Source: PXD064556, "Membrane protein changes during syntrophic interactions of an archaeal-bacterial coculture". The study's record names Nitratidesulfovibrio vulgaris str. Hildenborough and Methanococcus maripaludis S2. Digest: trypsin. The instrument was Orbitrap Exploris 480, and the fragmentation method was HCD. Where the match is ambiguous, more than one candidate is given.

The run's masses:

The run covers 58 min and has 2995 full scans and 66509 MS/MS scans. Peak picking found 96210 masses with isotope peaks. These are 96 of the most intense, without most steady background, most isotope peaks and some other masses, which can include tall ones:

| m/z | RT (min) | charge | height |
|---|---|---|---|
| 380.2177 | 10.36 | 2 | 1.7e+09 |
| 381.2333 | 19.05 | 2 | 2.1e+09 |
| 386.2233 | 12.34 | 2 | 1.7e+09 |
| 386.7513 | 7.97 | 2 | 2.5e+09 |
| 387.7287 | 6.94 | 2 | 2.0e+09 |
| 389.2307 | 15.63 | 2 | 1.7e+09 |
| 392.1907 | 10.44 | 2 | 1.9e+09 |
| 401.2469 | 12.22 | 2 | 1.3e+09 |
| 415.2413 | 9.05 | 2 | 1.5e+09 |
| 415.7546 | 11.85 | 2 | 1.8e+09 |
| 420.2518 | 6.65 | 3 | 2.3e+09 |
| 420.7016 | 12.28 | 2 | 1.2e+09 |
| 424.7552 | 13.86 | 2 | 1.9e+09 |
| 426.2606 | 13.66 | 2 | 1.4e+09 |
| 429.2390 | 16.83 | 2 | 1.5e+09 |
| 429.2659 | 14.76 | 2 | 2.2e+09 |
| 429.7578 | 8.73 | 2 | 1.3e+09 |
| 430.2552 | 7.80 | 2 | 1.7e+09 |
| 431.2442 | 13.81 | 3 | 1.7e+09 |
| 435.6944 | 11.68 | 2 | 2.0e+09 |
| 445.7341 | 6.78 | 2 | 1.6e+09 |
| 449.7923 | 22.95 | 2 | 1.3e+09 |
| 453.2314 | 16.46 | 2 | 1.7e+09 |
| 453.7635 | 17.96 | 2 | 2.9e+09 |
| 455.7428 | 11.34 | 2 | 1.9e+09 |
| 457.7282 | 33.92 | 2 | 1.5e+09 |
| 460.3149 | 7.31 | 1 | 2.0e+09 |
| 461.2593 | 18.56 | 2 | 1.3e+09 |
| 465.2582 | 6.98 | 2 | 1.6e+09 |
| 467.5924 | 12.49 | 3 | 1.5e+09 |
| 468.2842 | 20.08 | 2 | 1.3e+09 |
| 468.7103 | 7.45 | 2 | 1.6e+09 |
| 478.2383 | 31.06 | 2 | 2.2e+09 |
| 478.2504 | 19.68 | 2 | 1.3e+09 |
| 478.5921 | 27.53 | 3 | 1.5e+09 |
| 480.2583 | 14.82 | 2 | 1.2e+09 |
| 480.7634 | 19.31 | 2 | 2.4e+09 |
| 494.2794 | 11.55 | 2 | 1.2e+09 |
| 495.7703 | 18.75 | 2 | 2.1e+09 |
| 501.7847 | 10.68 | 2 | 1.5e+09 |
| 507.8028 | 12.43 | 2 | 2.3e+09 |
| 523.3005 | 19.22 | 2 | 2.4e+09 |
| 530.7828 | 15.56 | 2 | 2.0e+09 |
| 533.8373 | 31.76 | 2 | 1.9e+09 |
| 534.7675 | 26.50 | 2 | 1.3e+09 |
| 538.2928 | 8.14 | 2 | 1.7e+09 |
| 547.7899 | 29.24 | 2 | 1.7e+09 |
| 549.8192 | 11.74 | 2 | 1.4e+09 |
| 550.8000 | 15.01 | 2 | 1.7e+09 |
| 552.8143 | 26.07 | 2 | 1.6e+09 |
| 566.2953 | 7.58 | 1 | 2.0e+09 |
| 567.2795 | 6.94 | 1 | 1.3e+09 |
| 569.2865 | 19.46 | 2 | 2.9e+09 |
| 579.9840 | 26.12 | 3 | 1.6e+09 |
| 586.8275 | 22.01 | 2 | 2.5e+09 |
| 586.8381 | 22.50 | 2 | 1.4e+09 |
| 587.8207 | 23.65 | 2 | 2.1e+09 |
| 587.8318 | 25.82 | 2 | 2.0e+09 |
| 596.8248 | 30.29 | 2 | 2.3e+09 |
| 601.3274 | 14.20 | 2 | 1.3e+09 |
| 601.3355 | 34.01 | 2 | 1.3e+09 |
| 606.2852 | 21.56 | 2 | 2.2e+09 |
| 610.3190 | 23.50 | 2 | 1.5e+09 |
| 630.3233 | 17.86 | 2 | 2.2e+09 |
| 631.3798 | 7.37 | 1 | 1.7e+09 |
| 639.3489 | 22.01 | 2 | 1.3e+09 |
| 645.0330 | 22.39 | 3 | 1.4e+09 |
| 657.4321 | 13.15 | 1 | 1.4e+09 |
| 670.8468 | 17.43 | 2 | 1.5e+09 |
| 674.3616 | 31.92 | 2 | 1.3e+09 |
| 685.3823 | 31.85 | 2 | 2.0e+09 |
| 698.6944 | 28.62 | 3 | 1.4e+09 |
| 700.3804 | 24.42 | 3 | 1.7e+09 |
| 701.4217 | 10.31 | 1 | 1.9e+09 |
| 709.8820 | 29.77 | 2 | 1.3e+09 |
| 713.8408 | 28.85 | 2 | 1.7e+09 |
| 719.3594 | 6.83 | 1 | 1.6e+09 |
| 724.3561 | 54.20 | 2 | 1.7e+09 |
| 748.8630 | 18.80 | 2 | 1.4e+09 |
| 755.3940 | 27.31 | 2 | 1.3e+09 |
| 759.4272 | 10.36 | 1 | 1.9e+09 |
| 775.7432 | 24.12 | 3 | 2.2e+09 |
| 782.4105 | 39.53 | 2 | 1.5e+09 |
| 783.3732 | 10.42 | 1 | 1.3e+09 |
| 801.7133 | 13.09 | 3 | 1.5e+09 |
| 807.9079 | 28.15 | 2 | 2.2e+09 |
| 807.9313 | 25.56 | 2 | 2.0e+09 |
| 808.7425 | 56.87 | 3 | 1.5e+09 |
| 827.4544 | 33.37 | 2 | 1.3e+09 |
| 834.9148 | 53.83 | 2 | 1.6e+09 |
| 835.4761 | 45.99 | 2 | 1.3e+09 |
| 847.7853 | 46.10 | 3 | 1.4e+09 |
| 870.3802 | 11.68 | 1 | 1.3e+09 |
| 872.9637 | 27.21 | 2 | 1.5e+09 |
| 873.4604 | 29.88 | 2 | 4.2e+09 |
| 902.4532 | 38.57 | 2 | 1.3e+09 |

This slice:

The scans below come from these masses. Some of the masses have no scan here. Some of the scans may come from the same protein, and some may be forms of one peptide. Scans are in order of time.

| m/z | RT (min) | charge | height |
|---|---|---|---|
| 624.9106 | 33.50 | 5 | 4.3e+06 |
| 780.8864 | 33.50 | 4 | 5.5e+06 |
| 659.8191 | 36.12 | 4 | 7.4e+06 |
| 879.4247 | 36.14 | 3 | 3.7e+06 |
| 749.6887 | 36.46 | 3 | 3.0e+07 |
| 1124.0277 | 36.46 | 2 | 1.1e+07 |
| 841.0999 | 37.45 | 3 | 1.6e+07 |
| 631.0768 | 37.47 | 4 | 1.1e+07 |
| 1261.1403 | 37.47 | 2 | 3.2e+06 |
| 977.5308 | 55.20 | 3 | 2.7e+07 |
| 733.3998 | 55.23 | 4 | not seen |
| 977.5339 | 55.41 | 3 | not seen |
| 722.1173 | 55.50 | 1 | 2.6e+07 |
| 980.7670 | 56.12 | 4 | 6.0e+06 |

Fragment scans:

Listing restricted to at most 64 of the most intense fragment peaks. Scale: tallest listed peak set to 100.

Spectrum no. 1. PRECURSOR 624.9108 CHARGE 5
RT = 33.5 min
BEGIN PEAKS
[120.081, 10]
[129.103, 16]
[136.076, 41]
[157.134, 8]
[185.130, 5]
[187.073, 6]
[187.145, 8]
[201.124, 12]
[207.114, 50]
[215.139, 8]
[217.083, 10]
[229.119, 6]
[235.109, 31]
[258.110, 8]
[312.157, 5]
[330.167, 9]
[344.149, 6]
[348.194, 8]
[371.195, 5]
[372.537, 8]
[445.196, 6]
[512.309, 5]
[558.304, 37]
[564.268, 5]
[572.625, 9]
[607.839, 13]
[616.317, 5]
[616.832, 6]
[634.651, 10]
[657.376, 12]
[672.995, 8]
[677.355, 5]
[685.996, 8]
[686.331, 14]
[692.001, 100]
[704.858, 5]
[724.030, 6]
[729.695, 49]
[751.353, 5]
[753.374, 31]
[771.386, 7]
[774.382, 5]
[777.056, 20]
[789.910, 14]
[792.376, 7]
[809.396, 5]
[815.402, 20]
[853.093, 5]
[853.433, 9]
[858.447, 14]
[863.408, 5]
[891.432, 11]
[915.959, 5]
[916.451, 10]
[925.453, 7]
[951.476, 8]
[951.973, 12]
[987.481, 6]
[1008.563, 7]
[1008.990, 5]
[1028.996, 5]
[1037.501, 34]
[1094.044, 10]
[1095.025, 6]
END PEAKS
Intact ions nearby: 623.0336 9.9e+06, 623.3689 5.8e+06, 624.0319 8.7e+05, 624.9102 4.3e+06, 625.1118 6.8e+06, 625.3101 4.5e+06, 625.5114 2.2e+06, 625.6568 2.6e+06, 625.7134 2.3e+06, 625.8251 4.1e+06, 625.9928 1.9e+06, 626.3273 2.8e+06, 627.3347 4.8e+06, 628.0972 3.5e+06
Shortlist:
- AYLTDLDAAIGDADHGINMDRGFGKVQEK (confidence 0.99)
Protein: DAK2 domain protein (DVU_0980, Q72DE9, Nitratidesulfovibrio vulgaris)
Annotation: immonium F 120.081 | y1-H2O+ 129.103 | immonium Y 136.076 | AI-CO internal 157.134 | AI internal 185.130 | DA internal 187.073 | LT-CO internal 187.145 | DL-CO internal 201.124 | a2+ 207.114 | LT internal 215.139 | TD internal 217.083 | DL internal 229.119 | b2+ 235.109 | QE internal 258.110 | LTD-H2O internal 312.157 | LTD internal 330.167 | DLD internal 344.149 | b3+ 348.194 | LDAA internal 371.195 | TDLD internal 445.196 | b5+ 564.268 | y15+++ 572.625 | y17+++ 634.651 | y18+++ 672.995 | b6+ 677.355 | y19+++ 692.001 | y12++ 704.858 | y20+++ 729.695 | y21+++ 753.374 | b7-H2O+ 774.382 | y22+++ 777.056 | y14++ 789.910 | b7+ 792.376 | y23+++ 815.402 | y24+++ 853.093 | y24+++ iso1 853.433 | y15++ 858.447 | b8+ 863.408 | y25+++ 891.432 | y16++ 915.959 | b9-H2O+ 916.451 | y17++ 951.476 | y17++ iso1 951.973 | y18++ 1008.990 | y19-NH3++ 1028.996 | y19++ 1037.501 | y20++ 1094.044

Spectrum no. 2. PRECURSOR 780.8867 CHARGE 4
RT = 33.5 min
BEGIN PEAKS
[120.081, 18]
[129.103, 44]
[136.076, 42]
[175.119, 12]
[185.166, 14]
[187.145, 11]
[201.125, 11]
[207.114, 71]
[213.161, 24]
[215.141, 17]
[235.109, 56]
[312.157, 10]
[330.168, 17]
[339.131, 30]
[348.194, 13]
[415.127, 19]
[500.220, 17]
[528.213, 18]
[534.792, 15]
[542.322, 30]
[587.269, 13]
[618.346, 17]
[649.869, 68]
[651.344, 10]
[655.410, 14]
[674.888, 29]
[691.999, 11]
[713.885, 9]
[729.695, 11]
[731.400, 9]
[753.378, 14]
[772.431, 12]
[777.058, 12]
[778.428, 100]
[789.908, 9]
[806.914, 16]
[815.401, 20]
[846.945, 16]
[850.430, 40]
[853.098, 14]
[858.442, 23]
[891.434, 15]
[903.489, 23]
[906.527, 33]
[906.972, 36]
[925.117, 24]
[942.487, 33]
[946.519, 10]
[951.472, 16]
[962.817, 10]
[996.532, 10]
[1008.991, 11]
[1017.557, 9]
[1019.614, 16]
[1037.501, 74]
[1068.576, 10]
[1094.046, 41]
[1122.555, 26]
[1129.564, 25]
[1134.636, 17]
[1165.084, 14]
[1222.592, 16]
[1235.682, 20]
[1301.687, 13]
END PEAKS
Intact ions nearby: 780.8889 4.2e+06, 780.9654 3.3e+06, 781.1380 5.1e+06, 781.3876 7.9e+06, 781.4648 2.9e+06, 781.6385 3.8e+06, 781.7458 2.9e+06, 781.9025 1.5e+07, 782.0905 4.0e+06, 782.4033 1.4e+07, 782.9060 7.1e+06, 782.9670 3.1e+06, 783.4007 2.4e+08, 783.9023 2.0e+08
The same neutral mass as scan 1, in a different charge state and at about the same time. Recurring here: scan 1's y19+++, y20++, y20+++, y21+++, y22+++, y23+++, y24+++ and y25+++.
Shortlist:
- AYLTDLDAAIGDADHGINMDRGFGKVQEK (confidence 0.90)
Protein: DAK2 domain protein (DVU_0980, Q72DE9, Nitratidesulfovibrio vulgaris)
Annotation: immonium F 120.081 | y1-H2O+ 129.103 | immonium Y 136.076 | a2+ 207.114 | b2+ 235.109 | LTD-H2O internal 312.157 | LTD internal 330.168 | b3+ 348.194 | y19+++ 691.999 | y20+++ 729.695 | y21+++ 753.378 | y22+++ 777.058 | y14++ 789.908 | y23+++ 815.401 | y24+++ 853.098 | y15++ 858.442 | y25+++ 891.434 | y26+++ 925.117 | y17-H2O++ 942.487 | y17++ 951.472 | y27+++ 962.817 | y18++ 1008.991 | y19++ 1037.501 | y20++ 1094.046 | y21++ 1129.564 | y22++ 1165.084 | y23++ 1222.592

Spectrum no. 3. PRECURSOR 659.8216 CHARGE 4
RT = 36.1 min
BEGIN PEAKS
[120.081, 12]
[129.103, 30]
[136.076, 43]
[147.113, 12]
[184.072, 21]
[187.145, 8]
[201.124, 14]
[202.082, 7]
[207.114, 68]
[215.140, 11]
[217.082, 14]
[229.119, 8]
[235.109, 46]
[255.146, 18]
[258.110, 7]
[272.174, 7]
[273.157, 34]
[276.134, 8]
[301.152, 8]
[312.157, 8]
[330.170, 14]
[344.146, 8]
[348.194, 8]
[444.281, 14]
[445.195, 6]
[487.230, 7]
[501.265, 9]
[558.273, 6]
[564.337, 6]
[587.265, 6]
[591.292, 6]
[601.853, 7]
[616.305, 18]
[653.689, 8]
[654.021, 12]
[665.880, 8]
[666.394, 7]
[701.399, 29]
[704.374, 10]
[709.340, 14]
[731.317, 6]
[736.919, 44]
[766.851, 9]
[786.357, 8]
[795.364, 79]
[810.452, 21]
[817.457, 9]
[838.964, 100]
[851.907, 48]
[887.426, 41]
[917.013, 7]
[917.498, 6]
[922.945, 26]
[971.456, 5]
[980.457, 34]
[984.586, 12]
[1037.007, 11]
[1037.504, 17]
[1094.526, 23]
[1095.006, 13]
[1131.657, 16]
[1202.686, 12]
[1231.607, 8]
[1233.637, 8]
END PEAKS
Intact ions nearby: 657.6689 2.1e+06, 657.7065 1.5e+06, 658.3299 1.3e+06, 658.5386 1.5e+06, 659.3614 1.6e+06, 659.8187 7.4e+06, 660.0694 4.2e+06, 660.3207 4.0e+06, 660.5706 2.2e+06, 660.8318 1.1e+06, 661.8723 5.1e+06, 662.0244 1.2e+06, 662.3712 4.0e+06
Compared with scan 1, this peptide measures about 484.26 Da lighter. The peaks in common include that scan's b2+ and b3+. Moved by the same mass, divided by the ion's charge: that scan's y15++ to 616.305 (y11++ here), y17++ to 709.340 (y13++ here), y18++ to 766.851 (y14++ here), y19++ to 795.364 (y15++ here), y20++ to 851.907 (y16++ here).
Shortlist:
- AYLTDLDAAIGDADHGINMDRGFGK (confidence 0.99)
Protein: DAK2 domain protein (DVU_0980, Q72DE9, Nitratidesulfovibrio vulgaris)
Annotation: immonium F 120.081 | y1-H2O+ 129.103 | immonium Y 136.076 | y1+ 147.113 | LT-CO internal 187.145 | DL-CO internal 201.124 | a2+ 207.114 | LT internal 215.140 | TD internal 217.082 | DL internal 229.119 | b2+ 235.109 | DAA internal 258.110 | LTD-H2O internal 312.157 | LTD internal 330.170 | DLD internal 344.146 | b3+ 348.194 | TDLD internal 445.195 | y11++ 616.305 | y13++ 709.340 | y14++ 766.851 | y15-H2O++ 786.357 | y15++ 795.364 | y16++ 851.907 | y17++ 887.426 | y18++ 922.945 | y19-H2O++ 971.456 | y19++ 980.457 | y20++ 1037.007 | y20++ iso1 1037.504 | y11+ 1231.607

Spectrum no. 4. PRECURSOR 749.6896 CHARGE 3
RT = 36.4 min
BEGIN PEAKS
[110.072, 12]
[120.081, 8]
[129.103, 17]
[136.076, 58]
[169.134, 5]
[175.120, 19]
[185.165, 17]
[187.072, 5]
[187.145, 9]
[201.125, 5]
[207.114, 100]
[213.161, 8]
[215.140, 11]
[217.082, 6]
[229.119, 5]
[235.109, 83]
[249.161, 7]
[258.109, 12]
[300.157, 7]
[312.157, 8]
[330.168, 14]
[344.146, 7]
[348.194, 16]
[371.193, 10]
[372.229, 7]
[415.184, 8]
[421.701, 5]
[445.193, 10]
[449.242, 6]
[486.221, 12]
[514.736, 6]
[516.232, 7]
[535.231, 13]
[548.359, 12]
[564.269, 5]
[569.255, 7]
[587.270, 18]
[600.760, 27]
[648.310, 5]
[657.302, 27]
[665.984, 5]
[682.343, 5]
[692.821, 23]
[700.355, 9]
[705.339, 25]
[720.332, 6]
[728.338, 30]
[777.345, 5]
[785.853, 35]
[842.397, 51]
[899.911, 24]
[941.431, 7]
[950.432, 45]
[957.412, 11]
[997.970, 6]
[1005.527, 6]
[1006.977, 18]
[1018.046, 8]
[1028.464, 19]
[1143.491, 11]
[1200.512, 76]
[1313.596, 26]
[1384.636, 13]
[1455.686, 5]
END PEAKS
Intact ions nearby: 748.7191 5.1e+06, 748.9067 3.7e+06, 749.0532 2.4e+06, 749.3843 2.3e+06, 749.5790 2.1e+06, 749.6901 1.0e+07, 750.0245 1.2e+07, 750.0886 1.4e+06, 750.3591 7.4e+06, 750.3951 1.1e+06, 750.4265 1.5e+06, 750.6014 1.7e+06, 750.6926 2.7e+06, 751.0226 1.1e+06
Compared with scan 3, the neutral mass is about 389.21 Da lighter. Recurring here: scan 3's b2+ and b3+. Shifted by that mass, divided by the ion's charge: scan 3's y11+ to 842.397 (y7+ here), y11++ to 421.701 (y7++ here), y13++ to 514.736 (y9++ here), y15++ to 600.760 (y11++ here), y16++ to 657.302 (y12++ here).
Shortlist:
- AYLTDLDAAIGDADHGINMDR (confidence 0.99)
Protein: DAK2 domain protein (DVU_0980, Q72DE9, Nitratidesulfovibrio vulgaris)
Annotation: immonium H 110.072 | immonium Y 136.076 | y1+ 175.120 | DA internal 187.072 | LT-CO internal 187.145 | DL-CO internal 201.125 | a2+ 207.114 | LT internal 215.140 | TD internal 217.082 | DL internal 229.119 | b2+ 235.109 | DAA internal 258.109 | LDA internal 300.157 | LTD-H2O internal 312.157 | LTD internal 330.168 | DLD internal 344.146 | b3+ 348.194 | LDAA internal 371.193 | DLDA internal 415.184 | y7++ 421.701 | TDLD internal 445.193 | b4+ 449.242 | y9++ 514.736 | y4+ 535.231 | b5+ 564.269 | y11++ 600.760 | y5+ 648.310 | y12++ 657.302 | y13++ 692.821 | y6+ 705.339 | y14++ 728.338 | y15-NH3++ 777.345 | y15++ 785.853 | y7+ 842.397 | y17++ 899.911 | y18-H2O++ 941.431 | y18++ 950.432 | y19-H2O++ 997.970 | y19++ 1006.977 | y9+ 1028.464 | y10+ 1143.491 | y11+ 1200.512 | y12+ 1313.596 | y13+ 1384.636

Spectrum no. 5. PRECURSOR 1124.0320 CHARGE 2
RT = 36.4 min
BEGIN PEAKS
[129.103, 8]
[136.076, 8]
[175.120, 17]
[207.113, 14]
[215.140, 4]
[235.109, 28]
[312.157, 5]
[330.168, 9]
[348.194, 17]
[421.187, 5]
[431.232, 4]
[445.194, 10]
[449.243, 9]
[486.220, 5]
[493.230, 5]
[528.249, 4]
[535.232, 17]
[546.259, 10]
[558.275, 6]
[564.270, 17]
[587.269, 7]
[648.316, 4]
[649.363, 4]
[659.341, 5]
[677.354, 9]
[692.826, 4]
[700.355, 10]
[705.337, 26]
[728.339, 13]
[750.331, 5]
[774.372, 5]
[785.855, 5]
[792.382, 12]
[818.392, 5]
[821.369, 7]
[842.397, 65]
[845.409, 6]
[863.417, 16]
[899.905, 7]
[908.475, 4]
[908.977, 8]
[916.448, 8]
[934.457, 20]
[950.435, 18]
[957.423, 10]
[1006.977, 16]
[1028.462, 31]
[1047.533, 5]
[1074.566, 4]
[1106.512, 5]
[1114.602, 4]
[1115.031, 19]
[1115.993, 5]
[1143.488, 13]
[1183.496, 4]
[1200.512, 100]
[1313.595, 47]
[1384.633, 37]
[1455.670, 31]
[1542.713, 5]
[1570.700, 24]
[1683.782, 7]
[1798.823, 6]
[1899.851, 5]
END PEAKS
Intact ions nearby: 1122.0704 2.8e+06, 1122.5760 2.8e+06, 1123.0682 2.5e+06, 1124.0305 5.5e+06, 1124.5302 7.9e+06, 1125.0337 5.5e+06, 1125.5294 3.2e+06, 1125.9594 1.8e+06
The same neutral mass as scan 4, at another charge and at about the same time. Recurring here: scan 4's y12+, y13+, y13++, y14++, y15++, y17++, y18++ and y19++.
Shortlist:
- AYLTDLDAAIGDADHGINMDR (confidence 0.99)
Protein: DAK2 domain protein (DVU_0980, Q72DE9, Nitratidesulfovibrio vulgaris)
Annotation: immonium Y 136.076 | y1+ 175.120 | a2+ 207.113 | LT internal 215.140 | b2+ 235.109 | LTD-H2O internal 312.157 | LTD internal 330.168 | b3+ 348.194 | y3+ 421.187 | b4-H2O+ 431.232 | TDLD internal 445.194 | b4+ 449.243 | YLTD internal 493.230 | y4+ 535.232 | b5-H2O+ 546.259 | b5+ 564.270 | y5+ 648.316 | a6+ 649.363 | b6-H2O+ 659.341 | b6+ 677.354 | y13++ 692.826 | y6+ 705.337 | y14++ 728.339 | b7-H2O+ 774.372 | y15++ 785.855 | b7+ 792.382 | y7+ 842.397 | b8-H2O+ 845.409 | b8+ 863.417 | y17++ 899.905 | b9-H2O+ 916.448 | b9+ 934.457 | y18++ 950.435 | y8+ 957.423 | y19++ 1006.977 | y9+ 1028.462 | b10+ 1047.533 | p-H2O++ 1115.031 | y10+ 1143.488 | y11+ 1200.512 | y12+ 1313.595 | y13+ 1384.633 | y14+ 1455.670 | b15+ 1542.713 | y15+ 1570.700 | y16+ 1683.782 | y17+ 1798.823 | y18+ 1899.851

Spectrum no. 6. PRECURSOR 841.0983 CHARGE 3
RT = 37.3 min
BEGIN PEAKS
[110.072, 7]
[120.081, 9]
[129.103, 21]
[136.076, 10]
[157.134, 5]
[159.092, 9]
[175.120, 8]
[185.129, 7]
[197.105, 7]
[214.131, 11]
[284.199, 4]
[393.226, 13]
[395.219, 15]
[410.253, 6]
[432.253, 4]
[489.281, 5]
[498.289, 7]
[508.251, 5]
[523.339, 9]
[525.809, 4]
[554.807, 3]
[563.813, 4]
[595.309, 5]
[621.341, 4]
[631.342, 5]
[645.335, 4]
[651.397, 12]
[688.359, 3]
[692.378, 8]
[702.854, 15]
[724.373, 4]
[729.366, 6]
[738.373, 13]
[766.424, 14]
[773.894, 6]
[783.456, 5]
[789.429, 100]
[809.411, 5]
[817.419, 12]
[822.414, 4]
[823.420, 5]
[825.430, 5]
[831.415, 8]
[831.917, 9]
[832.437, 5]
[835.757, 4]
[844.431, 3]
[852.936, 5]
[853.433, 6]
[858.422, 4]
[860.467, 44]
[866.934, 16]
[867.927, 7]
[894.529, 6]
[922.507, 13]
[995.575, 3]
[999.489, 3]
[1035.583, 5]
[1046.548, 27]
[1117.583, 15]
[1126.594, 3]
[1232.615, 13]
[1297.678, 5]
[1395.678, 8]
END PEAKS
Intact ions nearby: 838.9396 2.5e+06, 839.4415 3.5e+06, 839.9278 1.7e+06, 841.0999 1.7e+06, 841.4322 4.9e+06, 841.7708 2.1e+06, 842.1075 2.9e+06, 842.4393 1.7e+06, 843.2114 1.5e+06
Shortlist:
- GRPVLQDKTMYDAWAPALDAFR (confidence 0.99)
Protein: DAK2 domain protein (DVU_0980, Q72DE9, Nitratidesulfovibrio vulgaris)
Annotation: immonium F 120.081 | immonium Y 136.076 | AL-CO internal 157.134 | immonium W 159.092 | y1+ 175.120 | AL internal 185.129 | b2-NH3+ 197.105 | b2+ 214.131 | y3+ 393.226 | y7++ 395.219 | b4+ 410.253 | b9-H2O++ 489.281 | b9++ 498.289 | y4+ 508.251 | b5+ 523.339 | b10-H2O++ 554.807 | b10++ 563.813 | y5+ 621.341 | b11++ 645.335 | b6+ 651.397 | y6+ 692.378 | b12++ 702.854 | b13-H2O++ 729.366 | b13++ 738.373 | b7+ 766.424 | y7+ 789.429 | b14-H2O++ 822.414 | b14++ 831.415 | b14++ iso1 831.917 | b15-NH3++ 858.422 | y8+ 860.467 | b15++ 866.934 | b8+ 894.529 | b9+ 995.575 | y9+ 1046.548 | y10+ 1117.583 | y11+ 1232.615 | y12+ 1395.678

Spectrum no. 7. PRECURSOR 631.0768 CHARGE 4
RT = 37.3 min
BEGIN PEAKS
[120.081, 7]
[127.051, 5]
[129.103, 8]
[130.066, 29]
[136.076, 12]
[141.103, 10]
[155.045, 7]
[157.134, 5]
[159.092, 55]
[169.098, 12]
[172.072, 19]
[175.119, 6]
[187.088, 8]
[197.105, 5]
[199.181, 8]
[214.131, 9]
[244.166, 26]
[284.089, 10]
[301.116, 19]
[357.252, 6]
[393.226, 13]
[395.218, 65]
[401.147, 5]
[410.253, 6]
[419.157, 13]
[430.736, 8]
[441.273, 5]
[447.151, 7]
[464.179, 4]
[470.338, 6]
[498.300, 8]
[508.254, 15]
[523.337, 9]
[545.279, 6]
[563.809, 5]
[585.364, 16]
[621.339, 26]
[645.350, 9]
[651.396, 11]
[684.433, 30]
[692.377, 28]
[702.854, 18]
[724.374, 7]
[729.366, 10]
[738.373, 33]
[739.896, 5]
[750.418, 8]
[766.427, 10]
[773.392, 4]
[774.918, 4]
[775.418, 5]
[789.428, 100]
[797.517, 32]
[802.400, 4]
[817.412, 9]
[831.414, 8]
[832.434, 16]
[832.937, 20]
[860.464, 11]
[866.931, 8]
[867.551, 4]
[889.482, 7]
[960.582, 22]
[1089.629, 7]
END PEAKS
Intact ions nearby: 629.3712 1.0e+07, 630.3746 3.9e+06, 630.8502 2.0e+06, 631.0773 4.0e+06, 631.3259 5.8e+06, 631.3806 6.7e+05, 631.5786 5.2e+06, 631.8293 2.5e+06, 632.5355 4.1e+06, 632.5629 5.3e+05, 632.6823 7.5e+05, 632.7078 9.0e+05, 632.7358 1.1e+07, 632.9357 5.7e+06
Same neutral mass as scan 6, in a different charge state and at about the same time. Shared peaks include scan 6's y1+, y3+, y4+, y5+, y6+, y7+, y7++ and y8+.
Shortlist:
- GRPVLQDKTMYDAWAPALDAFR (confidence 0.99)
Protein: DAK2 domain protein (DVU_0980, Q72DE9, Nitratidesulfovibrio vulgaris)
Annotation: immonium F 120.081 | immonium Y 136.076 | AP-CO internal 141.103 | immonium W 159.092 | AP internal 169.098 | y1+ 175.119 | b2-NH3+ 197.105 | b2+ 214.131 | y3+ 393.226 | y7++ 395.218 | b4+ 410.253 | y8++ 430.736 | y4+ 508.254 | b5+ 523.337 | b10++ 563.809 | y5+ 621.339 | b6+ 651.396 | y6+ 692.377 | b12++ 702.854 | b13-H2O++ 729.366 | b13++ 738.373 | b7+ 766.427 | y7+ 789.428 | b14++ 831.414 | y8+ 860.464 | b15++ 866.931
Probably co-isolated: GNEYLVDLLPK, 2+, precursor 630.85. Ions: b2+ 172.072 | y2+ 244.166 | b3+ 301.116 | y3+ 357.252 | b4+ 464.179 | y4+ 470.338 | y5+ 585.364 | y6+ 684.433 | y7+ 797.517 | y8+ 960.582 | y9+ 1089.629

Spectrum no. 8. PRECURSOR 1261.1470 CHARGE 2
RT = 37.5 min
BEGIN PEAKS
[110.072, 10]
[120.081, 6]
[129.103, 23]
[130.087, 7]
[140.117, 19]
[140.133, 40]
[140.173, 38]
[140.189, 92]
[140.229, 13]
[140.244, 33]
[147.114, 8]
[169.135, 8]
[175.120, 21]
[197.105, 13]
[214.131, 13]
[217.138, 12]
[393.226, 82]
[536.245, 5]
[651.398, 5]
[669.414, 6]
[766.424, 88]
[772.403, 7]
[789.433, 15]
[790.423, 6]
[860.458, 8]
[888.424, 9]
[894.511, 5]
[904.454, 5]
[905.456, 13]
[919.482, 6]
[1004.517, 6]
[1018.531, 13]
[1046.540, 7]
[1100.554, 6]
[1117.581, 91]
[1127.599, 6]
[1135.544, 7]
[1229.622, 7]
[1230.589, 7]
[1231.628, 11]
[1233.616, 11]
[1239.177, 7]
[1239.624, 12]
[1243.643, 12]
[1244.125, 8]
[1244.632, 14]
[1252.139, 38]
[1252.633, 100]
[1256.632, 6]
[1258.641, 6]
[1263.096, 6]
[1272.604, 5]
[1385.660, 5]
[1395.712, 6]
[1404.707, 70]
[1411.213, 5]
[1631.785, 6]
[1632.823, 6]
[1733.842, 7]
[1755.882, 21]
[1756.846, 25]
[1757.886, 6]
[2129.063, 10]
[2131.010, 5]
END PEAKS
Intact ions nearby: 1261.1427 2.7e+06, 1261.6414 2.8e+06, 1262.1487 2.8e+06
The same neutral mass as scan 7, at another charge and at about the same time. Recurring here: scan 7's b2+, b6+, b7+, y1+, y3+, y7+ and y8+.
Shortlist:
- GRPVLQDKTMYDAWAPALDAFR (confidence 0.99)
Protein: DAK2 domain protein (DVU_0980, Q72DE9, Nitratidesulfovibrio vulgaris)
Annotation: immonium F 120.081 | y1+ 175.120 | b2-NH3+ 197.105 | b2+ 214.131 | y3+ 393.226 | b6+ 651.398 | b7+ 766.424 | y7-NH3+ 772.403 | y7+ 789.433 | y8+ 860.458 | b8+ 894.511 | y9+ 1046.540 | b20++ 1100.554 | y10+ 1117.581 | p-H2O++ 1252.139 | p-NH3++ 1252.633 | b12+ 1404.707 | y15+ 1755.882 | b19+ 2129.063

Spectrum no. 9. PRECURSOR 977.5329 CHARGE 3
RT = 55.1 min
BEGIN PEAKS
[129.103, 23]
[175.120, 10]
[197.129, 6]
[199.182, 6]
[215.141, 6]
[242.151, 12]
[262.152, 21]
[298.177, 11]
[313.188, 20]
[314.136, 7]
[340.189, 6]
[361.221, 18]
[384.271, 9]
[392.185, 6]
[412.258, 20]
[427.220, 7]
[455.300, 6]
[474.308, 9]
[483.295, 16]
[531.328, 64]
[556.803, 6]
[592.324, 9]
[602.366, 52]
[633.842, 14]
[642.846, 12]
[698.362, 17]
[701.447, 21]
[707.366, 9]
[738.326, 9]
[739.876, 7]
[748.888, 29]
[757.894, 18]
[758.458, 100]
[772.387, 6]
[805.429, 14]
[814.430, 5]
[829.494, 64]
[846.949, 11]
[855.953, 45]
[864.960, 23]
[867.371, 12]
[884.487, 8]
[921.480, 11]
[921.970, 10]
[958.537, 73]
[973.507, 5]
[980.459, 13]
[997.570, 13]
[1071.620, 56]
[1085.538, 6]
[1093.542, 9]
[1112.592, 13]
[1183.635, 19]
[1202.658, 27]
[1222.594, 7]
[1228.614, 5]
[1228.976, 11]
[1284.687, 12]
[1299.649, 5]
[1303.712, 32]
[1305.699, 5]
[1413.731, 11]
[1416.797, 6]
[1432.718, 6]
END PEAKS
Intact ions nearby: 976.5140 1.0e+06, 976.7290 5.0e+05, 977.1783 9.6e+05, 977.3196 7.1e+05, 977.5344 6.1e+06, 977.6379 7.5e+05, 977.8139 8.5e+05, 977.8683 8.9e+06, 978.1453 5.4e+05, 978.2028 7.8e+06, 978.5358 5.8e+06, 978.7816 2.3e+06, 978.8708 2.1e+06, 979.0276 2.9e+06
Shortlist:
- AGLAVAGKDTLDATETLTMLEAGVAGLVSR (confidence 0.99)
Protein: DAK2 domain protein (DVU_0980, Q72DE9, Nitratidesulfovibrio vulgaris)
Annotation: y1+ 175.120 | TL-H2O internal 197.129 | TL internal 215.141 | b3+ 242.151 | y2+ 262.152 | b4+ 313.188 | y3+ 361.221 | b5+ 412.258 | a6+ 455.300 | y4+ 474.308 | b6+ 483.295 | y5+ 531.328 | b12++ 556.803 | b13++ 592.324 | y6+ 602.366 | b14-H2O++ 633.842 | b14++ 642.846 | b15-H2O++ 698.362 | b15++ 707.366 | b16-H2O++ 748.888 | b16++ 757.894 | y8+ 758.458 | b17-H2O++ 805.429 | b17++ 814.430 | y9+ 829.494 | b18-H2O++ 855.953 | b18++ 864.960 | b10+ 884.487 | b19-H2O++ 921.480 | b19-NH3++ 921.970 | y10+ 958.537 | b11+ 997.570 | y11+ 1071.620 | b12+ 1112.592 | b13+ 1183.635 | y12+ 1202.658 | b14+ 1284.687 | y13+ 1303.712 | b15+ 1413.731 | y14+ 1416.797
Probably co-isolated: DYLLKFNEMQESPLEIIESVDMMR, 3+, precursor 977.48. Ions: b3+ 392.185 | y6+ 738.326 | y7+ 867.371 | y8+ 980.459 | y9+ 1093.542 | y10+ 1222.594 | y12+ 1432.718

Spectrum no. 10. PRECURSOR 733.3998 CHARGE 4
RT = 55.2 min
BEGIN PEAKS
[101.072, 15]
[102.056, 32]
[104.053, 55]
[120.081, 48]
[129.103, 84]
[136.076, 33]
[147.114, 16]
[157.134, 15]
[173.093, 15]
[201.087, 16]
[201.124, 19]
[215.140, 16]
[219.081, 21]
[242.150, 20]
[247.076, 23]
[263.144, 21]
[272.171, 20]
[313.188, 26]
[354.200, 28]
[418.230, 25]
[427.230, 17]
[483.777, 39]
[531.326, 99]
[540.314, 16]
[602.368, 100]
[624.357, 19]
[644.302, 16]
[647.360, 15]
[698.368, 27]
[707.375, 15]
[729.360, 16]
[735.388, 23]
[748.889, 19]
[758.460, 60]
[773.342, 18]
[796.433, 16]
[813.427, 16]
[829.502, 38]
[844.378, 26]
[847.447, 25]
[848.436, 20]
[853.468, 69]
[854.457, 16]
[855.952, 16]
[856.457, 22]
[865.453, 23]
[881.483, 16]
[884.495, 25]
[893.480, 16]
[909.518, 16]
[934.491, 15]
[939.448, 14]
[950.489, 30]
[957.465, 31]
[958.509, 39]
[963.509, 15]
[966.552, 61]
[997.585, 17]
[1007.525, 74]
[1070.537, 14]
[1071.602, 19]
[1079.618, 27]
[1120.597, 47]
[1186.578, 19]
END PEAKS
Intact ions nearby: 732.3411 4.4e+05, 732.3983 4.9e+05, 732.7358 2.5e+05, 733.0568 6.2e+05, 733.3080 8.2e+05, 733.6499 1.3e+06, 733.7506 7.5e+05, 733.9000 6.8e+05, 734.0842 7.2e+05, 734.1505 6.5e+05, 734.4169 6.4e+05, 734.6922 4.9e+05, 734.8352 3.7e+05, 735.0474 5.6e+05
Same neutral mass as scan 9, at another charge and at about the same time. Recurring here: scan 9's b10+, b11+, b15++, y5+, y6+, y8+, y9+ and y11+.
Shortlist:
- AGLAVAGKDTLDATETLTMLEAGVAGLVSR (confidence 0.90)
Protein: DAK2 domain protein (DVU_0980, Q72DE9, Nitratidesulfovibrio vulgaris)
Annotation: a2+ 101.072 | immonium E 102.056 | immonium M 104.053 | b3+ 242.150 | b4+ 313.188 | y5+ 531.326 | b7+ 540.314 | y6+ 602.368 | b15-H2O++ 698.368 | b15++ 707.375 | b16-H2O++ 748.889 | y8+ 758.460 | y9+ 829.502 | b18-H2O++ 855.952 | b18-NH3++ 856.457 | y17-H2O++ 865.453 | b10+ 884.495 | y19-H2O++ 958.509 | b11+ 997.585 | y11+ 1071.602
Probably co-isolated: HYPLLTQLILGGYDLINGAK, 3+, precursor 733.75. Ions: y1+ 147.114 | b5+ 624.357 | b7+ 853.468 | y8+ 893.480 | b8+ 966.552 | y10+ 1007.525

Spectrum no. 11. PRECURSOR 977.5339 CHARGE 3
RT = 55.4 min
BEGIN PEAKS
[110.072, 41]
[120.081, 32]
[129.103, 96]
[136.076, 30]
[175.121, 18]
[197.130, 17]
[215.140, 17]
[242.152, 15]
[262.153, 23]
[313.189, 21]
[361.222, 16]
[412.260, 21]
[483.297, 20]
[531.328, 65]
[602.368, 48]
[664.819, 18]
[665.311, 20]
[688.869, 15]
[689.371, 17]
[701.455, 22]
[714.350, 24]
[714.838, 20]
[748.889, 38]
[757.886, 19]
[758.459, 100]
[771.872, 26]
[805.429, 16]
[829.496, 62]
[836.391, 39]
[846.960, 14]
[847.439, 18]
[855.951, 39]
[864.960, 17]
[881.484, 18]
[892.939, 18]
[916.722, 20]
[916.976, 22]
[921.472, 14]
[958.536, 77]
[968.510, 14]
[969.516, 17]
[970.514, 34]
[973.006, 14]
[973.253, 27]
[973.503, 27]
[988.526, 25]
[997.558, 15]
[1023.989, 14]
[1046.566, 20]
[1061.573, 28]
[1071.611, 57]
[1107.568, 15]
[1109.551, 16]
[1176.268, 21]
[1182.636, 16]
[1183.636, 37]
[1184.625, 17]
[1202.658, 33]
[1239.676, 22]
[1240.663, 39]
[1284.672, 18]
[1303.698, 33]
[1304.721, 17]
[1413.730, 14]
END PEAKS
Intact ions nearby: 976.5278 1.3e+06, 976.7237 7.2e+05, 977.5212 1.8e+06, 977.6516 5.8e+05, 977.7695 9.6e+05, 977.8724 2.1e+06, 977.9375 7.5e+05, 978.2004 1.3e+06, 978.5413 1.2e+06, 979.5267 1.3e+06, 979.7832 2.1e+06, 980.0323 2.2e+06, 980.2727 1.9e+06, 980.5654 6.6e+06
Same precursor as scan 9 and at about the same time. Recurring here: scan 9's y5+, y6+, y8+, y9+, y10+, y11+, y12+ and y13+.
Shortlist:
- AGLAVAGKDTLDATETLTMLEAGVAGLVSR (confidence 0.90)
Protein: DAK2 domain protein (DVU_0980, Q72DE9, Nitratidesulfovibrio vulgaris)
Annotation: y1+ 175.121 | TL-H2O internal 197.130 | TL internal 215.140 | b3+ 242.152 | y2+ 262.153 | b4+ 313.189 | y3+ 361.222 | b5+ 412.260 | b6+ 483.297 | y5+ 531.328 | y6+ 602.368 | b16-H2O++ 748.889 | b16++ 757.886 | y8+ 758.459 | b17-H2O++ 805.429 | y9+ 829.496 | b18-H2O++ 855.951 | b18++ 864.960 | b19-H2O++ 921.472 | y10+ 958.536 | b11+ 997.558 | y11+ 1071.611 | b13+ 1183.636 | y12+ 1202.658 | b14+ 1284.672 | y13+ 1303.698 | b15+ 1413.730

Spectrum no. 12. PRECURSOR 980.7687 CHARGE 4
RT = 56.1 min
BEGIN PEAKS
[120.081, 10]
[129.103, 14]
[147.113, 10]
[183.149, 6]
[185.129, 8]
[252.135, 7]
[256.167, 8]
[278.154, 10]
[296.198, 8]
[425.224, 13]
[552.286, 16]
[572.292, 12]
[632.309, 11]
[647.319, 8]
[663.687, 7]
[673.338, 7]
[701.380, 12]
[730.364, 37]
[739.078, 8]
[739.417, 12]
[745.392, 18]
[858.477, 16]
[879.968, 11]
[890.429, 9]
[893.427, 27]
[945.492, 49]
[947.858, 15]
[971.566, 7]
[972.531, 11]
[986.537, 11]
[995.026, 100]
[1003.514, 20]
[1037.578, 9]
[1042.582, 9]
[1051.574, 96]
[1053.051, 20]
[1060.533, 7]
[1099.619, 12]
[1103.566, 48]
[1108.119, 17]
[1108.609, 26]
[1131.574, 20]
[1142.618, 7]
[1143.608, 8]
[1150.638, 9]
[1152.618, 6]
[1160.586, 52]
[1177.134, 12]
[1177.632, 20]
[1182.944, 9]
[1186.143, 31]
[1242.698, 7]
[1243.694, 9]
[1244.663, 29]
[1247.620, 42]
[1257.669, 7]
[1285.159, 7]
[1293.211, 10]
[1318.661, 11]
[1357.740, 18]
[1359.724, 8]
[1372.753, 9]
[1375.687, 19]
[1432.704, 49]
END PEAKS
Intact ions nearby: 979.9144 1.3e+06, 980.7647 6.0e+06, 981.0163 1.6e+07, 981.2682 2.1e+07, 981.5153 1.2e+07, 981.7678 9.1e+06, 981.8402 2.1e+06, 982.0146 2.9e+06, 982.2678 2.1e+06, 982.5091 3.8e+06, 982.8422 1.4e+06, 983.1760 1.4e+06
Shortlist:
- LAAFEDKDIGAILKDTGMVLLSSVGGASGPLYGTFFMK (confidence 0.99)
Protein: DAK2 domain protein (DVU_0980, Q72DE9, Nitratidesulfovibrio vulgaris)
Annotation: immonium F 120.081 | y1-H2O+ 129.103 | y1+ 147.113 | b2+ 185.129 | b3+ 256.167 | y2+ 278.154 | y3+ 425.224 | y9++ 552.286 | y4+ 572.292 | b19+++ 663.687 | y5+ 673.338 | b20+++ 701.380 | y6+ 730.364 | b21+++ 739.078 | b21+++ iso1 739.417 | b17++ 879.968 | b8+ 890.429 | y7+ 893.427 | b18++ 945.492 | b19++ 995.026 | b9+ 1003.514 | b20++ 1051.574 | b10+ 1060.533 | y9+ 1103.566 | b21++ 1108.119 | b11+ 1131.574 | b22-H2O++ 1142.618 | y10+ 1160.586 | b23-H2O++ 1186.143 | b12+ 1244.663 | y11+ 1247.620 | y12+ 1318.661 | b13+ 1357.740 | y13+ 1375.687 | y14+ 1432.704

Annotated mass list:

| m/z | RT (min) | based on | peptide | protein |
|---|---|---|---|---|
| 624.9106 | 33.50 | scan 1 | AYLTDLDAAIGDADHGINMDRGFGKVQEK | DAK2 domain protein (Q72DE9) |
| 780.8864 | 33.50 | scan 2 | AYLTDLDAAIGDADHGINMDRGFGKVQEK | DAK2 domain protein (Q72DE9) |
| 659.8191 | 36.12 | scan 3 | AYLTDLDAAIGDADHGINMDRGFGK | DAK2 domain protein (Q72DE9) |
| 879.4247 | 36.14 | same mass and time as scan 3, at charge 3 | AYLTDLDAAIGDADHGINMDRGFGK | DAK2 domain protein (Q72DE9) |
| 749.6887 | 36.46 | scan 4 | AYLTDLDAAIGDADHGINMDR | DAK2 domain protein (Q72DE9) |
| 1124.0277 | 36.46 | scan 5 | AYLTDLDAAIGDADHGINMDR | DAK2 domain protein (Q72DE9) |
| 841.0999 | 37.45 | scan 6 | GRPVLQDKTMYDAWAPALDAFR | DAK2 domain protein (Q72DE9) |
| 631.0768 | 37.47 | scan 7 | GRPVLQDKTMYDAWAPALDAFR | DAK2 domain protein (Q72DE9) |
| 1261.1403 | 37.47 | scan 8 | GRPVLQDKTMYDAWAPALDAFR | DAK2 domain protein (Q72DE9) |
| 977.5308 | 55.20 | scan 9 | AGLAVAGKDTLDATETLTMLEAGVAGLVSR | DAK2 domain protein (Q72DE9) |
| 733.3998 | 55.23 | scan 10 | AGLAVAGKDTLDATETLTMLEAGVAGLVSR | DAK2 domain protein (Q72DE9) |
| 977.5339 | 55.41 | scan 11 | AGLAVAGKDTLDATETLTMLEAGVAGLVSR | DAK2 domain protein (Q72DE9) |
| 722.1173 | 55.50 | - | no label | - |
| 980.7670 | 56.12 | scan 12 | LAAFEDKDIGAILKDTGMVLLSSVGGASGPLYGTFFMK | DAK2 domain protein (Q72DE9) |

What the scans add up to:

- Scans 1, 2, 3, 4, 5, 6, 7, 8, 9, 10, 11 and 12: 6 peptides of DAK2 domain protein (DVU_0980, Q72DE9, Nitratidesulfovibrio vulgaris). These scans cover residues 24-142 of its 210 residues.